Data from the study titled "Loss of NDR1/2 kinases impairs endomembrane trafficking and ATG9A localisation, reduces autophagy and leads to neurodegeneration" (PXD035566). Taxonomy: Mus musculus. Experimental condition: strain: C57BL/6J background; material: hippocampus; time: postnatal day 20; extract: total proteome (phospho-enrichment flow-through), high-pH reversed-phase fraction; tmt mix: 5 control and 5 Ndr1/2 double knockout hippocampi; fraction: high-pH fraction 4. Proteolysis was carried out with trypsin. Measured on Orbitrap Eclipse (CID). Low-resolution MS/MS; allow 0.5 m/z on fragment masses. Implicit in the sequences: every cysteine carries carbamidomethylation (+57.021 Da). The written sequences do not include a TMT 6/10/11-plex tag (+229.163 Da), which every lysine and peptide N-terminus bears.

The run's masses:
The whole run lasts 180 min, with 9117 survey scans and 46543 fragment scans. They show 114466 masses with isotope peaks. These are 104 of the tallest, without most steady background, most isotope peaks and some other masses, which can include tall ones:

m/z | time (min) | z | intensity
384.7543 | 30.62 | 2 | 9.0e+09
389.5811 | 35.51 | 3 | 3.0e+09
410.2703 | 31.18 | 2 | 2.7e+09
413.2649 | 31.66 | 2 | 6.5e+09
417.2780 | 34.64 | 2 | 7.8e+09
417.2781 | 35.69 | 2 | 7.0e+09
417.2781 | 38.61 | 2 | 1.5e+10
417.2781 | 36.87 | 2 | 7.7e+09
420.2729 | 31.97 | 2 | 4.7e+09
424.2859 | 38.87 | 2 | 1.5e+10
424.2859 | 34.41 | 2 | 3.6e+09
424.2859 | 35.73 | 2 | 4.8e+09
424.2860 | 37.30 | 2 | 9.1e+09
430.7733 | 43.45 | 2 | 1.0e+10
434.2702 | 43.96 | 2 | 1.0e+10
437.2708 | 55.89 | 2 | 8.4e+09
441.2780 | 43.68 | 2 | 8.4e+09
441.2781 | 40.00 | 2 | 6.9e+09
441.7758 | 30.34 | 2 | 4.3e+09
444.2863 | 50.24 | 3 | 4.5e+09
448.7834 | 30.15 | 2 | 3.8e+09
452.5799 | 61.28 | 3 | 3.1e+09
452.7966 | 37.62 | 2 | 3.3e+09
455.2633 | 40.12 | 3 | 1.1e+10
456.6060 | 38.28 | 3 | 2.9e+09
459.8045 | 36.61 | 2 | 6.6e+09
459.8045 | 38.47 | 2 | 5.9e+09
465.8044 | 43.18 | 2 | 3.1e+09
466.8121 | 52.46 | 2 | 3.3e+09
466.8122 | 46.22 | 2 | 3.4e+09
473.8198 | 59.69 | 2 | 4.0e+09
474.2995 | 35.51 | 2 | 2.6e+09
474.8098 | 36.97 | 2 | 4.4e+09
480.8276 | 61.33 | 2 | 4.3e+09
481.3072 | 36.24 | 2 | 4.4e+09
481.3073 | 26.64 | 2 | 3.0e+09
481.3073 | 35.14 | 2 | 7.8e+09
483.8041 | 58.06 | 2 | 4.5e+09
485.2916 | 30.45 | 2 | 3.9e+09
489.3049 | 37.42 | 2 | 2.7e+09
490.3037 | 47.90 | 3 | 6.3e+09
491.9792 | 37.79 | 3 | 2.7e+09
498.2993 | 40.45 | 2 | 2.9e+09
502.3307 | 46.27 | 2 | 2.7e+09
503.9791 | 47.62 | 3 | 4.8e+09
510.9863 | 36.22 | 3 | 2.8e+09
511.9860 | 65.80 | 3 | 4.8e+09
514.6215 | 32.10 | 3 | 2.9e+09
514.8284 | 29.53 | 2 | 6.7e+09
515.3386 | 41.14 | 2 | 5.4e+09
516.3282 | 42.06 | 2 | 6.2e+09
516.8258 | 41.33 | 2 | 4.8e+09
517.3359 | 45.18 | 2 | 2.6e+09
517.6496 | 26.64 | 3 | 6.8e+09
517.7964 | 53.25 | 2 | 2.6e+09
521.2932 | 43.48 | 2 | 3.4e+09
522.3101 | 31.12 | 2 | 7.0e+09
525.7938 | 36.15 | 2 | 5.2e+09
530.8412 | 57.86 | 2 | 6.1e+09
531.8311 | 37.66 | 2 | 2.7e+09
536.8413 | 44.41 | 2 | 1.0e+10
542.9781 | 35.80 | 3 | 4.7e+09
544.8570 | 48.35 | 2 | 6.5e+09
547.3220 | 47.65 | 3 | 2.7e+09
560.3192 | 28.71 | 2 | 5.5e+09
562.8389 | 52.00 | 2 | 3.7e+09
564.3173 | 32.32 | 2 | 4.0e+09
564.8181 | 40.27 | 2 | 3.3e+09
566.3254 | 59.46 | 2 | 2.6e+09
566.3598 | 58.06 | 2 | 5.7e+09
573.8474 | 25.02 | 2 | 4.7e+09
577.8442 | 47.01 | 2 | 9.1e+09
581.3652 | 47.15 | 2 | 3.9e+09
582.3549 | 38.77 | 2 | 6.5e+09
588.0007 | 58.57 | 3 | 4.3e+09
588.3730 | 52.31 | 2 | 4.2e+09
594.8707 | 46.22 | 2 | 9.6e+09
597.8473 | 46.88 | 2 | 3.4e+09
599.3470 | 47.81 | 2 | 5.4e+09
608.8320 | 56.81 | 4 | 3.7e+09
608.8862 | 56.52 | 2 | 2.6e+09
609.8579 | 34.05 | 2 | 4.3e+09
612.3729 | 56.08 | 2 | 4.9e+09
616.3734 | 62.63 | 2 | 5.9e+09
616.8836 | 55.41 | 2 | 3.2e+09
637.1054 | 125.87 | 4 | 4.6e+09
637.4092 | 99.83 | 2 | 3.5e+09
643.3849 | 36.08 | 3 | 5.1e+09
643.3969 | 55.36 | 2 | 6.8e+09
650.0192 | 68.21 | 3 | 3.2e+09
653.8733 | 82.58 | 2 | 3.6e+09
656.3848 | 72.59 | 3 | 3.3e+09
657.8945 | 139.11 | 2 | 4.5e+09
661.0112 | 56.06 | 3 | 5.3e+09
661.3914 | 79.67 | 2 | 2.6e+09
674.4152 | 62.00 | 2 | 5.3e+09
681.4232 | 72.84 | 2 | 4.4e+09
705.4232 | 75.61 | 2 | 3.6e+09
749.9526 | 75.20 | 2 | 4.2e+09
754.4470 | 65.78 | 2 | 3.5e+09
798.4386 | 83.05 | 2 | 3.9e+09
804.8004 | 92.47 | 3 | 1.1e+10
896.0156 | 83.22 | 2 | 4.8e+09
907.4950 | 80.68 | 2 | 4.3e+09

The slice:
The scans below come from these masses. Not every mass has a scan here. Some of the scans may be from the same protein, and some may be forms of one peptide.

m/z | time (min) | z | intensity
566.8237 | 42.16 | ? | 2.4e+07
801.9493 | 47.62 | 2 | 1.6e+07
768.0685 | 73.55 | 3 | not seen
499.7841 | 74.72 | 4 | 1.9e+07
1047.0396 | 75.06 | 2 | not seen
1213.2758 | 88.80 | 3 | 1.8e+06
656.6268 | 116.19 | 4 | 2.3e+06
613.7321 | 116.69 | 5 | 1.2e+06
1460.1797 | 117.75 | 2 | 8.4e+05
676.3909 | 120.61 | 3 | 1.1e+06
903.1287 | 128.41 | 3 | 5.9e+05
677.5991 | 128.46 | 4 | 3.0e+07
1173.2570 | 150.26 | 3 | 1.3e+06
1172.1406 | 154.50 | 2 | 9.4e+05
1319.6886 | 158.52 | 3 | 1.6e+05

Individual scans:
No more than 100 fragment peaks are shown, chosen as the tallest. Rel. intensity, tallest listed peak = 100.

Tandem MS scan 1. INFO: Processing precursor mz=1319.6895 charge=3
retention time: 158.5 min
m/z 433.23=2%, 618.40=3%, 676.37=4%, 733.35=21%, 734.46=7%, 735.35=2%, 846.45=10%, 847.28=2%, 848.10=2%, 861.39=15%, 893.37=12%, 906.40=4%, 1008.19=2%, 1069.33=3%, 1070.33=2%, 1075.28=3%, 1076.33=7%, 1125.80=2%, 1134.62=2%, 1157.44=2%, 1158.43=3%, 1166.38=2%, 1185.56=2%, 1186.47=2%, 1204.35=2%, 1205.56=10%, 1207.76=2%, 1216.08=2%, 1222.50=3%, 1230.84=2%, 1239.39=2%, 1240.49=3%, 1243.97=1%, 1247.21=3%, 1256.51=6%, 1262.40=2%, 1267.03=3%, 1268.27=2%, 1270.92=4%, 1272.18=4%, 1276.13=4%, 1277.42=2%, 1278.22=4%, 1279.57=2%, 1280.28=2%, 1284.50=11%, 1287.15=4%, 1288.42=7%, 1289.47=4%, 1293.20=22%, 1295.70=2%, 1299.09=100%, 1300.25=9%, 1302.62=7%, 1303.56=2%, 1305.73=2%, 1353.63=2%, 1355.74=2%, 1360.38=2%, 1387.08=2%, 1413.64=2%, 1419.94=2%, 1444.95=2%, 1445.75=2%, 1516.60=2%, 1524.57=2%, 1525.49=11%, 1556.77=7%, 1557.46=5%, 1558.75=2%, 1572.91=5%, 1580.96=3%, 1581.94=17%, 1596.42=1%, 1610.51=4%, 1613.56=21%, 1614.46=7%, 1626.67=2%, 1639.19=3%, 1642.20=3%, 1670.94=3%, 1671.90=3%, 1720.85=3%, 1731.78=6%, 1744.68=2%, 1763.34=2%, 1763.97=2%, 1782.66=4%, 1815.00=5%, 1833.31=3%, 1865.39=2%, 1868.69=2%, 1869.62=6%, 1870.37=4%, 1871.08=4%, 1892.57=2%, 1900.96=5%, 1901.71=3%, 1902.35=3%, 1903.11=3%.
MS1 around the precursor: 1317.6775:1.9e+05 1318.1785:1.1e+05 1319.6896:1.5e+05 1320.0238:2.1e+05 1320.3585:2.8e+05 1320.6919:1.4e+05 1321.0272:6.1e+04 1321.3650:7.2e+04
Marked peaks: 433.23 is y2 +GK | 676.37 is y4 +NE | 906.40 is y6 +TE | 893.37 is y13²⁺ | 618.40 is b4 | 733.35 is b5 +D | 846.45 is b6 +L | 1185.56 is b9 +PIE | 1444.95 is b23²⁺ | 734.46 is b5 M+1 | 847.28 is b6 M+1
Proposed peptides:
- TSTVDLPIESQLLW(+3.99)QLDREM(+15.99)LGLYTENEGK: outside chance, 35%
From: Heat shock 70 kDa protein 4 (Hspa4, Q571M2), if the peptide is right

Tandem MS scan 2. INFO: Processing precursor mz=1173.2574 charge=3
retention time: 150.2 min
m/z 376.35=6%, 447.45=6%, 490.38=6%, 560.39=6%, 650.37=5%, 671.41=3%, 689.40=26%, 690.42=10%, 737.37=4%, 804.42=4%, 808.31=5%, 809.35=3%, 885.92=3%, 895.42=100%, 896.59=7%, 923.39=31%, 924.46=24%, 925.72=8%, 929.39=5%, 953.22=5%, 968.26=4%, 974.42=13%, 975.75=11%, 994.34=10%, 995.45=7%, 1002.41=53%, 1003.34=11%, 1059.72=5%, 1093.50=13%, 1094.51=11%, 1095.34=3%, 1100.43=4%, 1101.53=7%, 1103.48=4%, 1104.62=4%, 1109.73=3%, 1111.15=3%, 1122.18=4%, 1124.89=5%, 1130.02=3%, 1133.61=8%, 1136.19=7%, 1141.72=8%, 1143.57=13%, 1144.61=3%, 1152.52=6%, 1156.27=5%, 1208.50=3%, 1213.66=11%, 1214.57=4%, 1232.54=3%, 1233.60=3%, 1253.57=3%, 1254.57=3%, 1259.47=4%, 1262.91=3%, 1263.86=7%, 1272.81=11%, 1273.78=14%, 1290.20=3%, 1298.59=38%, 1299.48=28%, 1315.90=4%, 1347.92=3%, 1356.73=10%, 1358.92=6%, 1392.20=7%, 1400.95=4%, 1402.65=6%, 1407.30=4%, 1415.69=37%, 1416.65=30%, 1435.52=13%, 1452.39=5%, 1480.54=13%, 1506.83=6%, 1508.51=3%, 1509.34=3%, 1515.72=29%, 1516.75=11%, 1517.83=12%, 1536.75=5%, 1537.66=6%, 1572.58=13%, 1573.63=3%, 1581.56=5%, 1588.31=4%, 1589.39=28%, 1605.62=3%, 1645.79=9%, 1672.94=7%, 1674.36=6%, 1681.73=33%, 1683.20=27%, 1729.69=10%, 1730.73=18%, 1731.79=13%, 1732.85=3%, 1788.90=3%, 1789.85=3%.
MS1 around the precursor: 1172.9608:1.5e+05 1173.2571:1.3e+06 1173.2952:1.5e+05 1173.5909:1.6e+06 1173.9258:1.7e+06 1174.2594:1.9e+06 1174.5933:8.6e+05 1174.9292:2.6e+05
Marked peaks: 376.35 is y1 +K | 560.39 is y3 +LA | 689.40 is y4 +E | 804.42 is y5 +D | 974.42 is y7 +GI | 1103.48 is y8 +E | 1232.54 is y9 +E | 1788.90 is y14 | 895.42 is y14²⁺ | 1002.41 is y16²⁺ +VD | 1059.72 is y17²⁺ +D | 1298.59 is y21²⁺ | 1588.31 is y26²⁺ | 490.38 is b2 +LF | 650.37 is b3 +C | 737.37 is b4 +S | 808.31 is b5 +A | 923.39 is b6 +D | 994.34 is b7 +A | 1093.50 is b8 +V | 1253.57 is b9 +C | 1515.72 is b11 +FD | 1729.69 is b13 +VD | 1143.57 is b18²⁺ | 1272.81 is b20²⁺ +EE | 671.41 is y4-H2O | 690.42 is y4 M+1 | 809.35 is b5 M+1 | 995.45 is b7 M+1 | 1233.60 is y9 M+1 | 1516.75 is b11 M+1 | 1789.85 is y14 M+1
Proposed peptides:
- LFCSADAVCFDVDSTVIREEGIDELAK: secure, 99%
From: Phosphoserine phosphatase (Psph, Q99LS3)

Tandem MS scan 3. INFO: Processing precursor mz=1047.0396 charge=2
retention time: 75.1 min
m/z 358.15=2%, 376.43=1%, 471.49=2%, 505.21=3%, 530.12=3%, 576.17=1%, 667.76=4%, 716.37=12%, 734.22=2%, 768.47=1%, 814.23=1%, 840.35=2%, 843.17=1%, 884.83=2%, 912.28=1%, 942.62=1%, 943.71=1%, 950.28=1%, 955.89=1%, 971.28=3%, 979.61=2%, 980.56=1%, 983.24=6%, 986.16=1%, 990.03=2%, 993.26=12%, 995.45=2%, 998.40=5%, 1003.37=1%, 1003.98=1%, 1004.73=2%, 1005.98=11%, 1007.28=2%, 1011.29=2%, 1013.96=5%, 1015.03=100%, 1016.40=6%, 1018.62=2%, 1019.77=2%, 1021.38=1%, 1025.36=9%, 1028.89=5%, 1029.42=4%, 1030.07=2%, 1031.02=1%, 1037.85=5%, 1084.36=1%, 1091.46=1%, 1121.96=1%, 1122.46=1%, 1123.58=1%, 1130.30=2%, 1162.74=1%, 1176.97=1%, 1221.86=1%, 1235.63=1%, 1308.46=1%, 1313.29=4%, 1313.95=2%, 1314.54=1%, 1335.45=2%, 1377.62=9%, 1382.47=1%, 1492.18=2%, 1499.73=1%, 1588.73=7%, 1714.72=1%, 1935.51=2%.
Marked peaks: 530.12 is y3 +GPK | 716.37 is y5 +GE | 1588.73 is y13 | 505.21 is b2 +QM(+15.99) | 971.28 is b7 | 1377.62 is b10 +TW(+3.99)D | 1037.85 is prec-H2O²⁺
Proposed peptides:
- QM(+15.99)PGVNVTW(+3.99)DGEGPK: outside chance, 35%
From: Pyruvate dehydrogenase protein X component, mitochondrial (Pdhx, Q8BKZ9), if the peptide is right

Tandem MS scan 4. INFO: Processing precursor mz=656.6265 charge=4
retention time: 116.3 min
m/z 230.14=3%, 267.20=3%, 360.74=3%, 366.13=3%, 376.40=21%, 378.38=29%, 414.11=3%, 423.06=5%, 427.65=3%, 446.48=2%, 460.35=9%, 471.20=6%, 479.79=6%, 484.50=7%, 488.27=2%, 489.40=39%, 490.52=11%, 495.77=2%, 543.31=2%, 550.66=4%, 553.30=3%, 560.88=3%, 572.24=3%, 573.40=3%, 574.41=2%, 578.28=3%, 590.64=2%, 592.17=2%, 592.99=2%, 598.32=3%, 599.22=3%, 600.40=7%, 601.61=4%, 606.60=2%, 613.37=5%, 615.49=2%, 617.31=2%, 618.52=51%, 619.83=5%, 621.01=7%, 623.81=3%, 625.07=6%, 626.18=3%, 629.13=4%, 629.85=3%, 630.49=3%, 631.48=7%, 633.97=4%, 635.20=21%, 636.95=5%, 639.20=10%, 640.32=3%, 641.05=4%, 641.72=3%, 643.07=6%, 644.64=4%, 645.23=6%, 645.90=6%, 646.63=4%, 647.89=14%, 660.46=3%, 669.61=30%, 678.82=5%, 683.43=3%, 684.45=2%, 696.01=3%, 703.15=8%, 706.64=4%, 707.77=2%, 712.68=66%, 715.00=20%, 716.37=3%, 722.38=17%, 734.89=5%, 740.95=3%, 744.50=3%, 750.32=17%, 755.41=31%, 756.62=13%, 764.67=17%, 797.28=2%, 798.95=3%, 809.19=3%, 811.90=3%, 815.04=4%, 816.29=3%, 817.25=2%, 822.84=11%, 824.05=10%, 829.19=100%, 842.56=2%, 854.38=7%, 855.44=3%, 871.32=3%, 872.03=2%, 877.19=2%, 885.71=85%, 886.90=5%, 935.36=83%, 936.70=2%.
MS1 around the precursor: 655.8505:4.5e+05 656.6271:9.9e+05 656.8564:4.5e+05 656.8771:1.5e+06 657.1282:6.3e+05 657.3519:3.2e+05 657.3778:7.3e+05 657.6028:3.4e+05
Marked peaks: 376.40 is y1 +K | 489.40 is y2 +L | 618.52 is y3 +E | 755.41 is y4 +H | 378.38 is y4²⁺ | 722.38 is y16³⁺ | 460.35 is b2 +TE | 573.40 is b3 +L | 635.20 is b9²⁺ | 715.00 is b10²⁺ +C | 764.67 is b11²⁺ +V | 829.19 is b12²⁺ +E | 885.71 is b13²⁺ +I | 935.36 is b14²⁺ +V | 712.68 is b16³⁺ +HE | 750.32 is b17³⁺ +L | 669.61 is b15³⁺ or y9-H2O²⁺ | 490.52 is y2 M+1
Proposed peptides:
- TELPRDTLLCVEIVHELK: secure, 99%
From: Cap-specific mRNA (nucleoside-2'-O-)-methyltransferase 1 (Cmtr1, Q9DBC3)

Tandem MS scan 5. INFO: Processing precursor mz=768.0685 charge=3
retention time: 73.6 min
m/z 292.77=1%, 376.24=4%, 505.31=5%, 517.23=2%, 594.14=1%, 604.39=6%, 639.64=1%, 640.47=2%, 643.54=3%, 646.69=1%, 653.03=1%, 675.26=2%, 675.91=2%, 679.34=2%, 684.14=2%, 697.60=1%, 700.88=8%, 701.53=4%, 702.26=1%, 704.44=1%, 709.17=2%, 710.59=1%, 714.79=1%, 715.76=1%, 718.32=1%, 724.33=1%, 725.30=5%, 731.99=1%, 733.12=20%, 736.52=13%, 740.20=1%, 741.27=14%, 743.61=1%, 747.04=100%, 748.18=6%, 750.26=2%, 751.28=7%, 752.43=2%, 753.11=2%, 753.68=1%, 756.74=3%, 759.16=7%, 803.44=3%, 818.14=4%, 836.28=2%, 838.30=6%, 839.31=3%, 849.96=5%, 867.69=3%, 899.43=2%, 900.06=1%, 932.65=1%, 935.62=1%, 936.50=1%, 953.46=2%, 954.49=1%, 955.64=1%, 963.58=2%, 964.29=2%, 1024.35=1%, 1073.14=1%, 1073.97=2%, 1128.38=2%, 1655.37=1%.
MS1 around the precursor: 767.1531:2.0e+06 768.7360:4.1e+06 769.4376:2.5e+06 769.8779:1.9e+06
Marked peaks: 376.24 is y1 +K | 604.39 is y3 +VE | 953.46 is y6 +DAY | 733.12 is b10²⁺ | 849.96 is b12²⁺ +AY | 899.43 is b13²⁺ +V | 954.49 is y6 M+1
Proposed peptides:
- M(+15.99)RDFINQQADAYVEK: secure, 99%
From: Secretogranin-3 (Scg3, P47867)

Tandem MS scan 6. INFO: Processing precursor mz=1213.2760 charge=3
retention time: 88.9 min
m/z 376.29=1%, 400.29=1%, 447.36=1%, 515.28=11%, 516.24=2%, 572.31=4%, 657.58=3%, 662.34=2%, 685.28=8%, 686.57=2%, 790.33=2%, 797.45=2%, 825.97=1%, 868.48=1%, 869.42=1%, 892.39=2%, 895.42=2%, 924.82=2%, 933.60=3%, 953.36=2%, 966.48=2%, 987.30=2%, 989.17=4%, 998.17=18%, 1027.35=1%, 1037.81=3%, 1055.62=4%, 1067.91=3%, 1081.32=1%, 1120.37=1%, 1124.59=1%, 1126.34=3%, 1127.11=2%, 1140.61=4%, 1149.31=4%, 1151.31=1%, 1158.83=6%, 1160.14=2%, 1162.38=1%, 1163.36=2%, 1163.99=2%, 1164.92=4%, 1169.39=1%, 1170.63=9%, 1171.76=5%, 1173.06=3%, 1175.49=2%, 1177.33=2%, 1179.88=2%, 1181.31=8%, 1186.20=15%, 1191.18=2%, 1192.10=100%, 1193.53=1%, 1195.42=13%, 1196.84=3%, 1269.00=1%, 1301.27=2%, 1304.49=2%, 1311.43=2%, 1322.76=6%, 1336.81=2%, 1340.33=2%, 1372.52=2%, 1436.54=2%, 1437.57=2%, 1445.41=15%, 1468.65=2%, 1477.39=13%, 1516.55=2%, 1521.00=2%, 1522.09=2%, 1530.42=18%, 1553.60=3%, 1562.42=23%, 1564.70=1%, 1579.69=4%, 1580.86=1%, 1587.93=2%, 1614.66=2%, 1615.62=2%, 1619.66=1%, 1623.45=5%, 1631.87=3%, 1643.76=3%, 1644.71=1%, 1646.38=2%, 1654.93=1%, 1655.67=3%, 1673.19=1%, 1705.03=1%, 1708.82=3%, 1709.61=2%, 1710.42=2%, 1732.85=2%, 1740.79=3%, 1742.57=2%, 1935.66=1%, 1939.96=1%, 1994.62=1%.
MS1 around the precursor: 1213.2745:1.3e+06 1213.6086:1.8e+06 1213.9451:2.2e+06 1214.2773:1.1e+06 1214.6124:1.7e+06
Marked peaks: 662.34 is y4 | 1322.76 is y9 | 933.60 is y14²⁺ | 998.17 is y15²⁺ +E | 1055.62 is y16²⁺ +D | 1477.39 is y24²⁺ | 1562.42 is y26²⁺ +GL | 515.28 is b3 +VAD | 572.31 is b4 +G | 685.28 is b5 +L | 966.48 is b8 +PLA | 1643.76 is b14 | 1158.83 is b20²⁺ | 1631.87 is b28²⁺ | 989.17 is y15-H2O²⁺ | 516.24 is b3 M+1 | 1644.71 is b14 M+1
Proposed peptides:
- VADGLPLAASM(+15.99)QEDEQSGRDLQQYQSQAK: secure, 99%
From: Vesicle-trafficking protein SEC22b (Sec22b, O08547)

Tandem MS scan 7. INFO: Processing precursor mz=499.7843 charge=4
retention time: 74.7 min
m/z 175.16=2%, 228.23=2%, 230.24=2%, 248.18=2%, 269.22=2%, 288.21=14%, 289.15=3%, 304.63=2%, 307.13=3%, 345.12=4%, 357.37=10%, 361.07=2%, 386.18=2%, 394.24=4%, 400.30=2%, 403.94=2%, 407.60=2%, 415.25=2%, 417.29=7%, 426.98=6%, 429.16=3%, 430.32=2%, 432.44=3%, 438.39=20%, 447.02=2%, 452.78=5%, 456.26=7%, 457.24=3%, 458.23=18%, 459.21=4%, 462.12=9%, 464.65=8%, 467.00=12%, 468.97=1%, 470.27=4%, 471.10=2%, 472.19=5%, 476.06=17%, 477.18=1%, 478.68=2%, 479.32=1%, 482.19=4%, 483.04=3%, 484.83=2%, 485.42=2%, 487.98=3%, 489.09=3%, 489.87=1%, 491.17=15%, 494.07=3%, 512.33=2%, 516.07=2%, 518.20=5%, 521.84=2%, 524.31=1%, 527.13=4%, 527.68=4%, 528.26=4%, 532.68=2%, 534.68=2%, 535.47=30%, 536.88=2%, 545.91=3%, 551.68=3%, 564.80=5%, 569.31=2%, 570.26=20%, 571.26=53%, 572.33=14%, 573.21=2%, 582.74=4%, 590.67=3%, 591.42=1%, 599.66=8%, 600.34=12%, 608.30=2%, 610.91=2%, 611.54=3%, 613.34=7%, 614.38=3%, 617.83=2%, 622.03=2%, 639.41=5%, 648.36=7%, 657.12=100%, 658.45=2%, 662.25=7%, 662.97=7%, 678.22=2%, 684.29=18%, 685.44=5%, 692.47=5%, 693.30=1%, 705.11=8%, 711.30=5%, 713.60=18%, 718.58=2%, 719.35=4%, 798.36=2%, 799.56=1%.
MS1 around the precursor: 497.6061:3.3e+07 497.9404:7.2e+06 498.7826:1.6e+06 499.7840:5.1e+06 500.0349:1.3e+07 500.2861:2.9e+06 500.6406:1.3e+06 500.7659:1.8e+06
Marked peaks: 288.21 is y2 +IR | 417.29 is y3 +E | 613.34 is y5 +PV | 467.00 is y7²⁺ +RY | 535.47 is y8²⁺ +H | 357.37 is y8³⁺ | 599.66 is y9²⁺ +E | 657.12 is y10²⁺ +N | 438.39 is y10³⁺ | 713.60 is y11²⁺ +I | 476.06 is y11³⁺ | 345.12 is b1 +D | 458.23 is b2 +L | 571.26 is b3 +L | 684.29 is b4 +I | 798.36 is b5 +N | 462.12 is b9³⁺ | 459.21 is b2 M+1 | 572.33 is b3 M+1 | 614.38 is y5 M+1 | 685.44 is b4 M+1
Proposed peptides:
- DLLINEHRYPVEIR: secure, 99%
From: 5'-nucleotidase domain-containing protein 3 (Nt5dc3, Q3UHB1)

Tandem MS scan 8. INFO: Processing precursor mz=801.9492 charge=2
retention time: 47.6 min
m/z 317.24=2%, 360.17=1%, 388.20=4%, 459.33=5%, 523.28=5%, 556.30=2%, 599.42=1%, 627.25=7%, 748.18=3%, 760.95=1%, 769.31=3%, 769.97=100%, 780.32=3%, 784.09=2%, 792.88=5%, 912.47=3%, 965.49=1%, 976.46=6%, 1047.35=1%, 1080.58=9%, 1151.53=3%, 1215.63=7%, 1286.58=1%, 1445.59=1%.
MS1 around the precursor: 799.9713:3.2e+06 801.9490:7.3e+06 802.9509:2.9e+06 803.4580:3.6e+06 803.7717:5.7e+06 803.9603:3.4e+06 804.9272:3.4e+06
Marked peaks: 523.28 is y2 +M(+15.99)K | 976.46 is y7 | 1215.63 is y10 +PAA | 317.24 is b1 +S | 388.20 is b2 +A | 556.30 is b4 +PA | 627.25 is b5 +A | 965.49 is b9 | 1080.58 is b10 +D | 360.17 is a2 | 792.88 is prec-H2O²⁺
Proposed peptides:
- SAPAAPAAVDM(+15.99)K: secure, 99%
From: 5'-nucleotidase domain-containing protein 3 (Nt5dc3, Q3UHB1)

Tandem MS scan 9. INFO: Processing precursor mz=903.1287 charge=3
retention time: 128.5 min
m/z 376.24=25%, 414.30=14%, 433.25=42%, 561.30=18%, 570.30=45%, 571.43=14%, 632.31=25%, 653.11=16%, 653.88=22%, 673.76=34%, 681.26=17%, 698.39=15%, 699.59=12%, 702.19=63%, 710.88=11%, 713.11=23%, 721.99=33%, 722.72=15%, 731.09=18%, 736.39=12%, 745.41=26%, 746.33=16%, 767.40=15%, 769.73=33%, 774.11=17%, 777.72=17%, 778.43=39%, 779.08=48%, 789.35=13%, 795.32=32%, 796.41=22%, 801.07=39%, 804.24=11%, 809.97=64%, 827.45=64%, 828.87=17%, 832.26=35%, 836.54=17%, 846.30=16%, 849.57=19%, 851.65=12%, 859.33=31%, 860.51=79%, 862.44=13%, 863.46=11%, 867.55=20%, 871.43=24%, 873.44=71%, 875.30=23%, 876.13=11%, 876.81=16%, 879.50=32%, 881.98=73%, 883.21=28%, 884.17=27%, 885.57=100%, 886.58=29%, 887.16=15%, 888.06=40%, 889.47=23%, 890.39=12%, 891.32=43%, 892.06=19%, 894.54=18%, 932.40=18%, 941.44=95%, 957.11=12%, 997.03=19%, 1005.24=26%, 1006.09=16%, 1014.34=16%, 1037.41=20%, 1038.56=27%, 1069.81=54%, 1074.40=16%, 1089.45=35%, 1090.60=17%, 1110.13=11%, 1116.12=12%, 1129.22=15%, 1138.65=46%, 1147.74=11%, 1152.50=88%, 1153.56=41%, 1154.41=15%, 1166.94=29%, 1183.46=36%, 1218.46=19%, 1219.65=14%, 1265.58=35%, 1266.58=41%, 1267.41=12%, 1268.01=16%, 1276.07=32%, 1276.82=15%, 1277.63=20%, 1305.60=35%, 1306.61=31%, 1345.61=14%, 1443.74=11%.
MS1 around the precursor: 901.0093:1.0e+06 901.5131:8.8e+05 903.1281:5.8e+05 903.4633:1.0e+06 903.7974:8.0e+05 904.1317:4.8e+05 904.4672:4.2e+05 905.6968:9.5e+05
Marked peaks: 376.24 is y1 +K | 433.25 is y2 +G | 570.30 is y3 +H | 698.39 is y4 +Q | 827.45 is y5 +E | 1089.45 is y7 +FD | 1218.46 is y8 +E | 1305.60 is y9 +S | 721.99 is y10²⁺ +H | 778.43 is y11²⁺ +L | 957.11 is y14²⁺ +LED | 1038.56 is y15²⁺ +Y | 1147.74 is y17²⁺ +FA | 1183.46 is y18²⁺ +A | 561.30 is b3 +LAF | 632.31 is b4 +A | 795.32 is b5 +Y | 1152.50 is b8 +LED | 1265.58 is b9 +L | 702.19 is b10²⁺ +H | 745.41 is b11²⁺ +S | 809.97 is b12²⁺ +E | 941.44 is b14²⁺ +FD | 1069.81 is b16²⁺ +EQ | 736.39 is b11-H2O²⁺ | 767.40 is a5 | 414.30 is b2 or y5²⁺ | 571.43 is y3 M+1 | 1090.60 is y7 M+1 | 1153.56 is b8 M+1 | 1219.65 is y8 M+1 | 1306.61 is y9 M+1
Proposed peptides:
- LAFAYLEDLHSEFDEQHGK: secure, 99%
From: Vesicle-trafficking protein SEC22b (Sec22b, O08547)

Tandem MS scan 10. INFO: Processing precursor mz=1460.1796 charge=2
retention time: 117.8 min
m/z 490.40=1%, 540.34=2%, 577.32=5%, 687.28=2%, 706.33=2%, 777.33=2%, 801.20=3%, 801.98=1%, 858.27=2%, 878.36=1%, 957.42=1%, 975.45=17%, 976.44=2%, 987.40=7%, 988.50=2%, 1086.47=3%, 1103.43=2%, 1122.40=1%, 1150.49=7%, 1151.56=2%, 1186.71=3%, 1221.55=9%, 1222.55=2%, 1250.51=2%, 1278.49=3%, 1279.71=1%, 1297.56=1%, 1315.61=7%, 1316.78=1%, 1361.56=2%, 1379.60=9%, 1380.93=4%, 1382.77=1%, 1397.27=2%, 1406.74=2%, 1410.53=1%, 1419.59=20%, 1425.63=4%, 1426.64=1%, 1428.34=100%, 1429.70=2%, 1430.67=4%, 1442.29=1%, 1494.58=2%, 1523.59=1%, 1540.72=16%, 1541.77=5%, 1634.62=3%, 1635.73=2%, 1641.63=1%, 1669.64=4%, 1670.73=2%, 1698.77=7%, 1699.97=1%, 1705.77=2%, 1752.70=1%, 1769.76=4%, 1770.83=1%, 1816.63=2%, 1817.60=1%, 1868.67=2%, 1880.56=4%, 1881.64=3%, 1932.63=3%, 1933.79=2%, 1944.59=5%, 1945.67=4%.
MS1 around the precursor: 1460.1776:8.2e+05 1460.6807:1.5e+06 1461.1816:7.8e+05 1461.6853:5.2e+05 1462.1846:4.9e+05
Marked peaks: 577.32 is y4 | 706.33 is y5 +E | 777.33 is y6 +A | 878.36 is y7 +T | 975.45 is y8 +P | 1103.43 is y9 +Q | 1379.60 is y11 +EM(+15.99) | 1494.58 is y12 +D | 1698.77 is y14 +GF | 1769.76 is y15 +A | 687.28 is b3 +FYF | 987.40 is b6 +NGE | 1150.49 is b7 +Y | 1221.55 is b8 +A | 1278.49 is b9 +G | 1425.63 is b10 +F | 1540.72 is b11 +D | 1669.64 is b12 +E | 1816.63 is b13 +M(+15.99) | 1086.47 is y9-NH3 | 1361.56 is y11-H2O | 976.44 is y8 M+1 | 988.50 is b6 M+1 | 1151.56 is b7 M+1 | 1222.55 is b8 M+1 | 1426.64 is b10 M+1 | 1541.77 is b11 M+1 | 1670.73 is b12 M+1 | 1770.83 is y15 M+1 | 1817.60 is b13 M+1
Proposed peptides:
- FYFNGEYAGFDEM(+15.99)QPTAESGGK: secure, 99%
From: Phosphoserine phosphatase (Psph, Q99LS3)

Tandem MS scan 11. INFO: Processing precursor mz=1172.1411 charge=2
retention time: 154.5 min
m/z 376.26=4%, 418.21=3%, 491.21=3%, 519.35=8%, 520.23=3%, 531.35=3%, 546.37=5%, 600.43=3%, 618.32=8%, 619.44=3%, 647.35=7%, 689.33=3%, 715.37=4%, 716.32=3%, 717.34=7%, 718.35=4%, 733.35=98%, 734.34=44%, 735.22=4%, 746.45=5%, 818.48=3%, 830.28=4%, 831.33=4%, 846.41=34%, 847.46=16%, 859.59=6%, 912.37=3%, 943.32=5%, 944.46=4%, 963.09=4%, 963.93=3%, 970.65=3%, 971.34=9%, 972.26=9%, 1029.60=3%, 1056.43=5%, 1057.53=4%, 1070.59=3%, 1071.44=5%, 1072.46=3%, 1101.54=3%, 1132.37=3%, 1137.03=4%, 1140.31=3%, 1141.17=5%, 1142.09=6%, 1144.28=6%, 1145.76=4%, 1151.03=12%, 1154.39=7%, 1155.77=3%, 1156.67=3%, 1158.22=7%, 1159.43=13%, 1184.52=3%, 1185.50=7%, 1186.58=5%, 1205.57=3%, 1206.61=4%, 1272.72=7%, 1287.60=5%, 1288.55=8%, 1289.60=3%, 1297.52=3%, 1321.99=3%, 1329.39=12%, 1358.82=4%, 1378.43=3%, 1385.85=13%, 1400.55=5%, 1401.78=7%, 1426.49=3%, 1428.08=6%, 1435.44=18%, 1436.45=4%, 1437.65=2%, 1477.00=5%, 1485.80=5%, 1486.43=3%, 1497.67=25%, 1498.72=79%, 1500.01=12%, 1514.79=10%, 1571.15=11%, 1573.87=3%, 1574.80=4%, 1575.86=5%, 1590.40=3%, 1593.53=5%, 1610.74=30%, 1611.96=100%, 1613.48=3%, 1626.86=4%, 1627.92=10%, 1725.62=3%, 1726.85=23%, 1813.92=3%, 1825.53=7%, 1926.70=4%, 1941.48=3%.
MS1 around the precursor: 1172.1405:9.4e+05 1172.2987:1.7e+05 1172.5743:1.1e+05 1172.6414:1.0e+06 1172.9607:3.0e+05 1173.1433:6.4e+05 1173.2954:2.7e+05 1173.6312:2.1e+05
Marked peaks: 531.35 is y4 | 717.34 is y5 +W | 830.28 is y6 +L | 1071.44 is y8 +QL | 1287.60 is y10 +ES | 1497.67 is y12 +PI | 1610.74 is y13 +L | 418.21 is b2 +TS | 519.35 is b3 +T | 618.32 is b4 +V | 733.35 is b5 +D | 846.41 is b6 +L | 1056.43 is b8 +PI | 1185.50 is b9 +E | 1272.72 is b10 +S | 1626.86 is b13 +QLL | 600.43 is b4-H2O | 715.37 is b5-H2O | 491.21 is a3 | 818.48 is a6 | 1485.80 is a12 | 520.23 is b3 M+1 | 619.44 is b4 M+1 | 716.32 is b5-H2O M+1 | 718.35 is y5 M+1 | 734.34 is b5 M+1 | 847.46 is b6 M+1 | 1057.53 is b8 M+1 | 1072.46 is y8 M+1 | 1186.58 is b9 M+1
Proposed peptides:
- TSTVDLPIESQLLWQLDR: secure, 99%
From: Heat shock 70 kDa protein 4 (Hspa4, Q571M2)

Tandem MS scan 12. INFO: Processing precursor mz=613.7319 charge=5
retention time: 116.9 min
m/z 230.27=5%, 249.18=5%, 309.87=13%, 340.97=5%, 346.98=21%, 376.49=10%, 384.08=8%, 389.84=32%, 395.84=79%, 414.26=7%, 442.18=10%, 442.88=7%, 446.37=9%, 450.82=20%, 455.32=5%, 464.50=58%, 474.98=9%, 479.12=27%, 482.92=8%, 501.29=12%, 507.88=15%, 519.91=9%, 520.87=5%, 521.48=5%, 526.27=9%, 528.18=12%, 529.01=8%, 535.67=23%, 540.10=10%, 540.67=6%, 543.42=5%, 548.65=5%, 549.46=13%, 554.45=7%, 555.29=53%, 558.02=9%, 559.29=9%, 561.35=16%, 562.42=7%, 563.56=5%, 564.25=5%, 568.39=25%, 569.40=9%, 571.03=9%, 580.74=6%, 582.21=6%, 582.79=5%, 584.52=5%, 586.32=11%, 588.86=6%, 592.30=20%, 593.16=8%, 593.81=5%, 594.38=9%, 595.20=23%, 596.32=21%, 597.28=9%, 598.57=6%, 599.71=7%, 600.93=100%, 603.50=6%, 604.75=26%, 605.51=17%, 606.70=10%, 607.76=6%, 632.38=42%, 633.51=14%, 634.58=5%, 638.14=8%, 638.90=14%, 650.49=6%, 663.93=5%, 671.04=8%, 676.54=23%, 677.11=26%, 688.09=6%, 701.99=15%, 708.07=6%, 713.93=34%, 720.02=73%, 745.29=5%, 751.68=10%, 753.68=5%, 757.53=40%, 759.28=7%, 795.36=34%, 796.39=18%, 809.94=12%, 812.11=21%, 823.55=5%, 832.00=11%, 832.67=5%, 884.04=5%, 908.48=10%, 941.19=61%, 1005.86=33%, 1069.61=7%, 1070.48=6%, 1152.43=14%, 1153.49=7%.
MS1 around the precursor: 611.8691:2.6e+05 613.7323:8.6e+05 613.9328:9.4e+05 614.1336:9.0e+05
Relative to scan 9, the neutral mass is about 357.26 Da heavier. Shared peaks include that scan's b3, b4, b5, b8, b10²⁺, b12²⁺, b14²⁺ and b16²⁺.
Marked peaks: 395.84 is y3²⁺ +GKK | 464.50 is y4²⁺ +H | 832.00 is y10²⁺ | 555.29 is y10³⁺ | 600.93 is y11³⁺ +H | 720.02 is y14³⁺ +EDL | 757.53 is y15³⁺ +L | 414.26 is b2 +LA | 561.35 is b3 +F | 632.38 is b4 +A | 795.36 is b5 +Y | 908.48 is b6 +L | 1152.43 is b8 +ED | 701.99 is b10²⁺ +LH | 809.94 is b12²⁺ +SE | 941.19 is b14²⁺ +FD | 1005.86 is b15²⁺ +E | 1069.61 is b16²⁺ +Q | 543.42 is b3-H2O | 562.42 is b3 M+1 | 633.51 is b4 M+1 | 796.39 is b5 M+1 | 1153.49 is b8 M+1
Proposed peptides:
- LAFAYLEDLHSEFDEQHGKK: secure, 99%
From: Vesicle-trafficking protein SEC22b (Sec22b, O08547)

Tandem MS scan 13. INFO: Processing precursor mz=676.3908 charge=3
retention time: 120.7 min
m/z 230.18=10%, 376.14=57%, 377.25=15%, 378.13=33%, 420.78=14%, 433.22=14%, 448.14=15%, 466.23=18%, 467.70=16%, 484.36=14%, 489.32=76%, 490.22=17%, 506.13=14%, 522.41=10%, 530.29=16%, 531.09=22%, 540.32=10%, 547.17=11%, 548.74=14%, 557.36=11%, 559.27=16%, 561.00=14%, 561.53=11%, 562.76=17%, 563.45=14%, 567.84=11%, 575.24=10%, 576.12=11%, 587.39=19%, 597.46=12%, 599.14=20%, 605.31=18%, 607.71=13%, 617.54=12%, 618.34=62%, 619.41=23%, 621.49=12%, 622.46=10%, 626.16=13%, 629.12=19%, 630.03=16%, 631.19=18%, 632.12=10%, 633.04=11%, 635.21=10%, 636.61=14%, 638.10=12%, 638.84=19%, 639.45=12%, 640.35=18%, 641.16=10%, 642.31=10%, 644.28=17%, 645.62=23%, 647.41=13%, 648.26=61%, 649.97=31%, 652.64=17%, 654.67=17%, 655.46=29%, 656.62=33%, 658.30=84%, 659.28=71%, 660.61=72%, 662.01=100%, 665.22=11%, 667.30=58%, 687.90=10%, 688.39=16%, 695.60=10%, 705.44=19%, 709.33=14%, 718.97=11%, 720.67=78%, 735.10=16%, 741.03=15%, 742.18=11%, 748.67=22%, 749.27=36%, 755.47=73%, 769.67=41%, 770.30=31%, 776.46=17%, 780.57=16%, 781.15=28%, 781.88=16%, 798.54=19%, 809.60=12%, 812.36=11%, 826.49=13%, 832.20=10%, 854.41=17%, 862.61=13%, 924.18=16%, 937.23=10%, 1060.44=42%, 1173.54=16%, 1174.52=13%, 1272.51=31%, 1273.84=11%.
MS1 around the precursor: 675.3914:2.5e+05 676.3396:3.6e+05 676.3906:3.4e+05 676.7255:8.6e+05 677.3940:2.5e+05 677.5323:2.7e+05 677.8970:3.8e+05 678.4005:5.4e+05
Against scan 4, the neutral mass is about 596.33 Da lighter. Recurring here: scan 4's y1, y2, y3, y4 and y4²⁺. Shifted by that mass, divided by the ion's charge: scan 4's b11²⁺ to 466.23 (b6²⁺ here), b13²⁺ to 587.39 (b8²⁺ here).
Marked peaks: 376.14 is y1 +K | 489.32 is y2 +L | 618.34 is y3 +E | 755.47 is y4 +H | 378.13 is y4²⁺ | 854.41 is y5 +V | 484.36 is y6²⁺ +I | 548.74 is y7²⁺ +E | 735.10 is y10²⁺ +LCV | 559.27 is b3 +DTL | 466.23 is b6²⁺ +LCV | 1060.44 is b7 +E | 1173.54 is b8 +I | 587.39 is b8²⁺ | 1272.51 is b9 +V | 705.44 is b10²⁺ +H | 769.67 is b11²⁺ +E | 826.49 is b12²⁺ +L | 377.25 is y1 M+1 | 490.22 is y2 M+1 | 619.41 is y3 M+1 | 1174.52 is b8 M+1
Proposed peptides:
- DTLLCVEIVHELK: secure, 99%
From: Cap-specific mRNA (nucleoside-2'-O-)-methyltransferase 1 (Cmtr1, Q9DBC3)

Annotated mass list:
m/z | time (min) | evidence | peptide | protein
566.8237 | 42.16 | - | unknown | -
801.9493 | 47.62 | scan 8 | SAPAAPAAVDM(+15.99)K | Nt5dc3
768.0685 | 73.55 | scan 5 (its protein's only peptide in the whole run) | M(+15.99)RDFINQQADAYVEK | Scg3 (rests on one peptide)
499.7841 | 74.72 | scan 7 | DLLINEHRYPVEIR | Nt5dc3
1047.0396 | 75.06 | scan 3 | QM(+15.99)PGVNVTW(+3.99)DGEGPK (only a guess) | Pdhx, if the peptide is right
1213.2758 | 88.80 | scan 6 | VADGLPLAASM(+15.99)QEDEQSGRDLQQYQSQAK | Sec22b
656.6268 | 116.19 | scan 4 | TELPRDTLLCVEIVHELK | Cmtr1
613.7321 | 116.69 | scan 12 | LAFAYLEDLHSEFDEQHGKK | Sec22b
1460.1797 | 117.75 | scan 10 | FYFNGEYAGFDEM(+15.99)QPTAESGGK | Psph
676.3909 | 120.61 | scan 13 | DTLLCVEIVHELK | Cmtr1
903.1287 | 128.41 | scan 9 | LAFAYLEDLHSEFDEQHGK | Sec22b
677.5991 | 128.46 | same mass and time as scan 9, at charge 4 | LAFAYLEDLHSEFDEQHGK | Sec22b
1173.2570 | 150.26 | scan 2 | LFCSADAVCFDVDSTVIREEGIDELAK | Psph
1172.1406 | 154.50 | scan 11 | TSTVDLPIESQLLWQLDR | Hspa4
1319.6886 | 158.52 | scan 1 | TSTVDLPIESQLLW(+3.99)QLDREM(+15.99)LGLYTENEGK (only a guess) | Hspa4, if the peptide is right

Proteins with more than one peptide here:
- Scans 2 and 10: 2 peptides of Phosphoserine phosphatase (Psph, Q99LS3). These scans cover residues 10-36 and 137-158 of its 225 residues.
- Scans 4 and 13: 2 peptides of Cap-specific mRNA (nucleoside-2'-O-)-methyltransferase 1 (Cmtr1, Q9DBC3). These scans cover residues 628-645 of its 837 residues.
- Scans 6, 9 and 12: 3 peptides of Vesicle-trafficking protein SEC22b (Sec22b, O08547). These scans cover residues 10-38 and 83-102 of its 215 residues.
- Scans 7 and 8: 2 peptides of 5'-nucleotidase domain-containing protein 3 (Nt5dc3, Q3UHB1). These scans cover residues 41-52 and 122-135 of its 546 residues.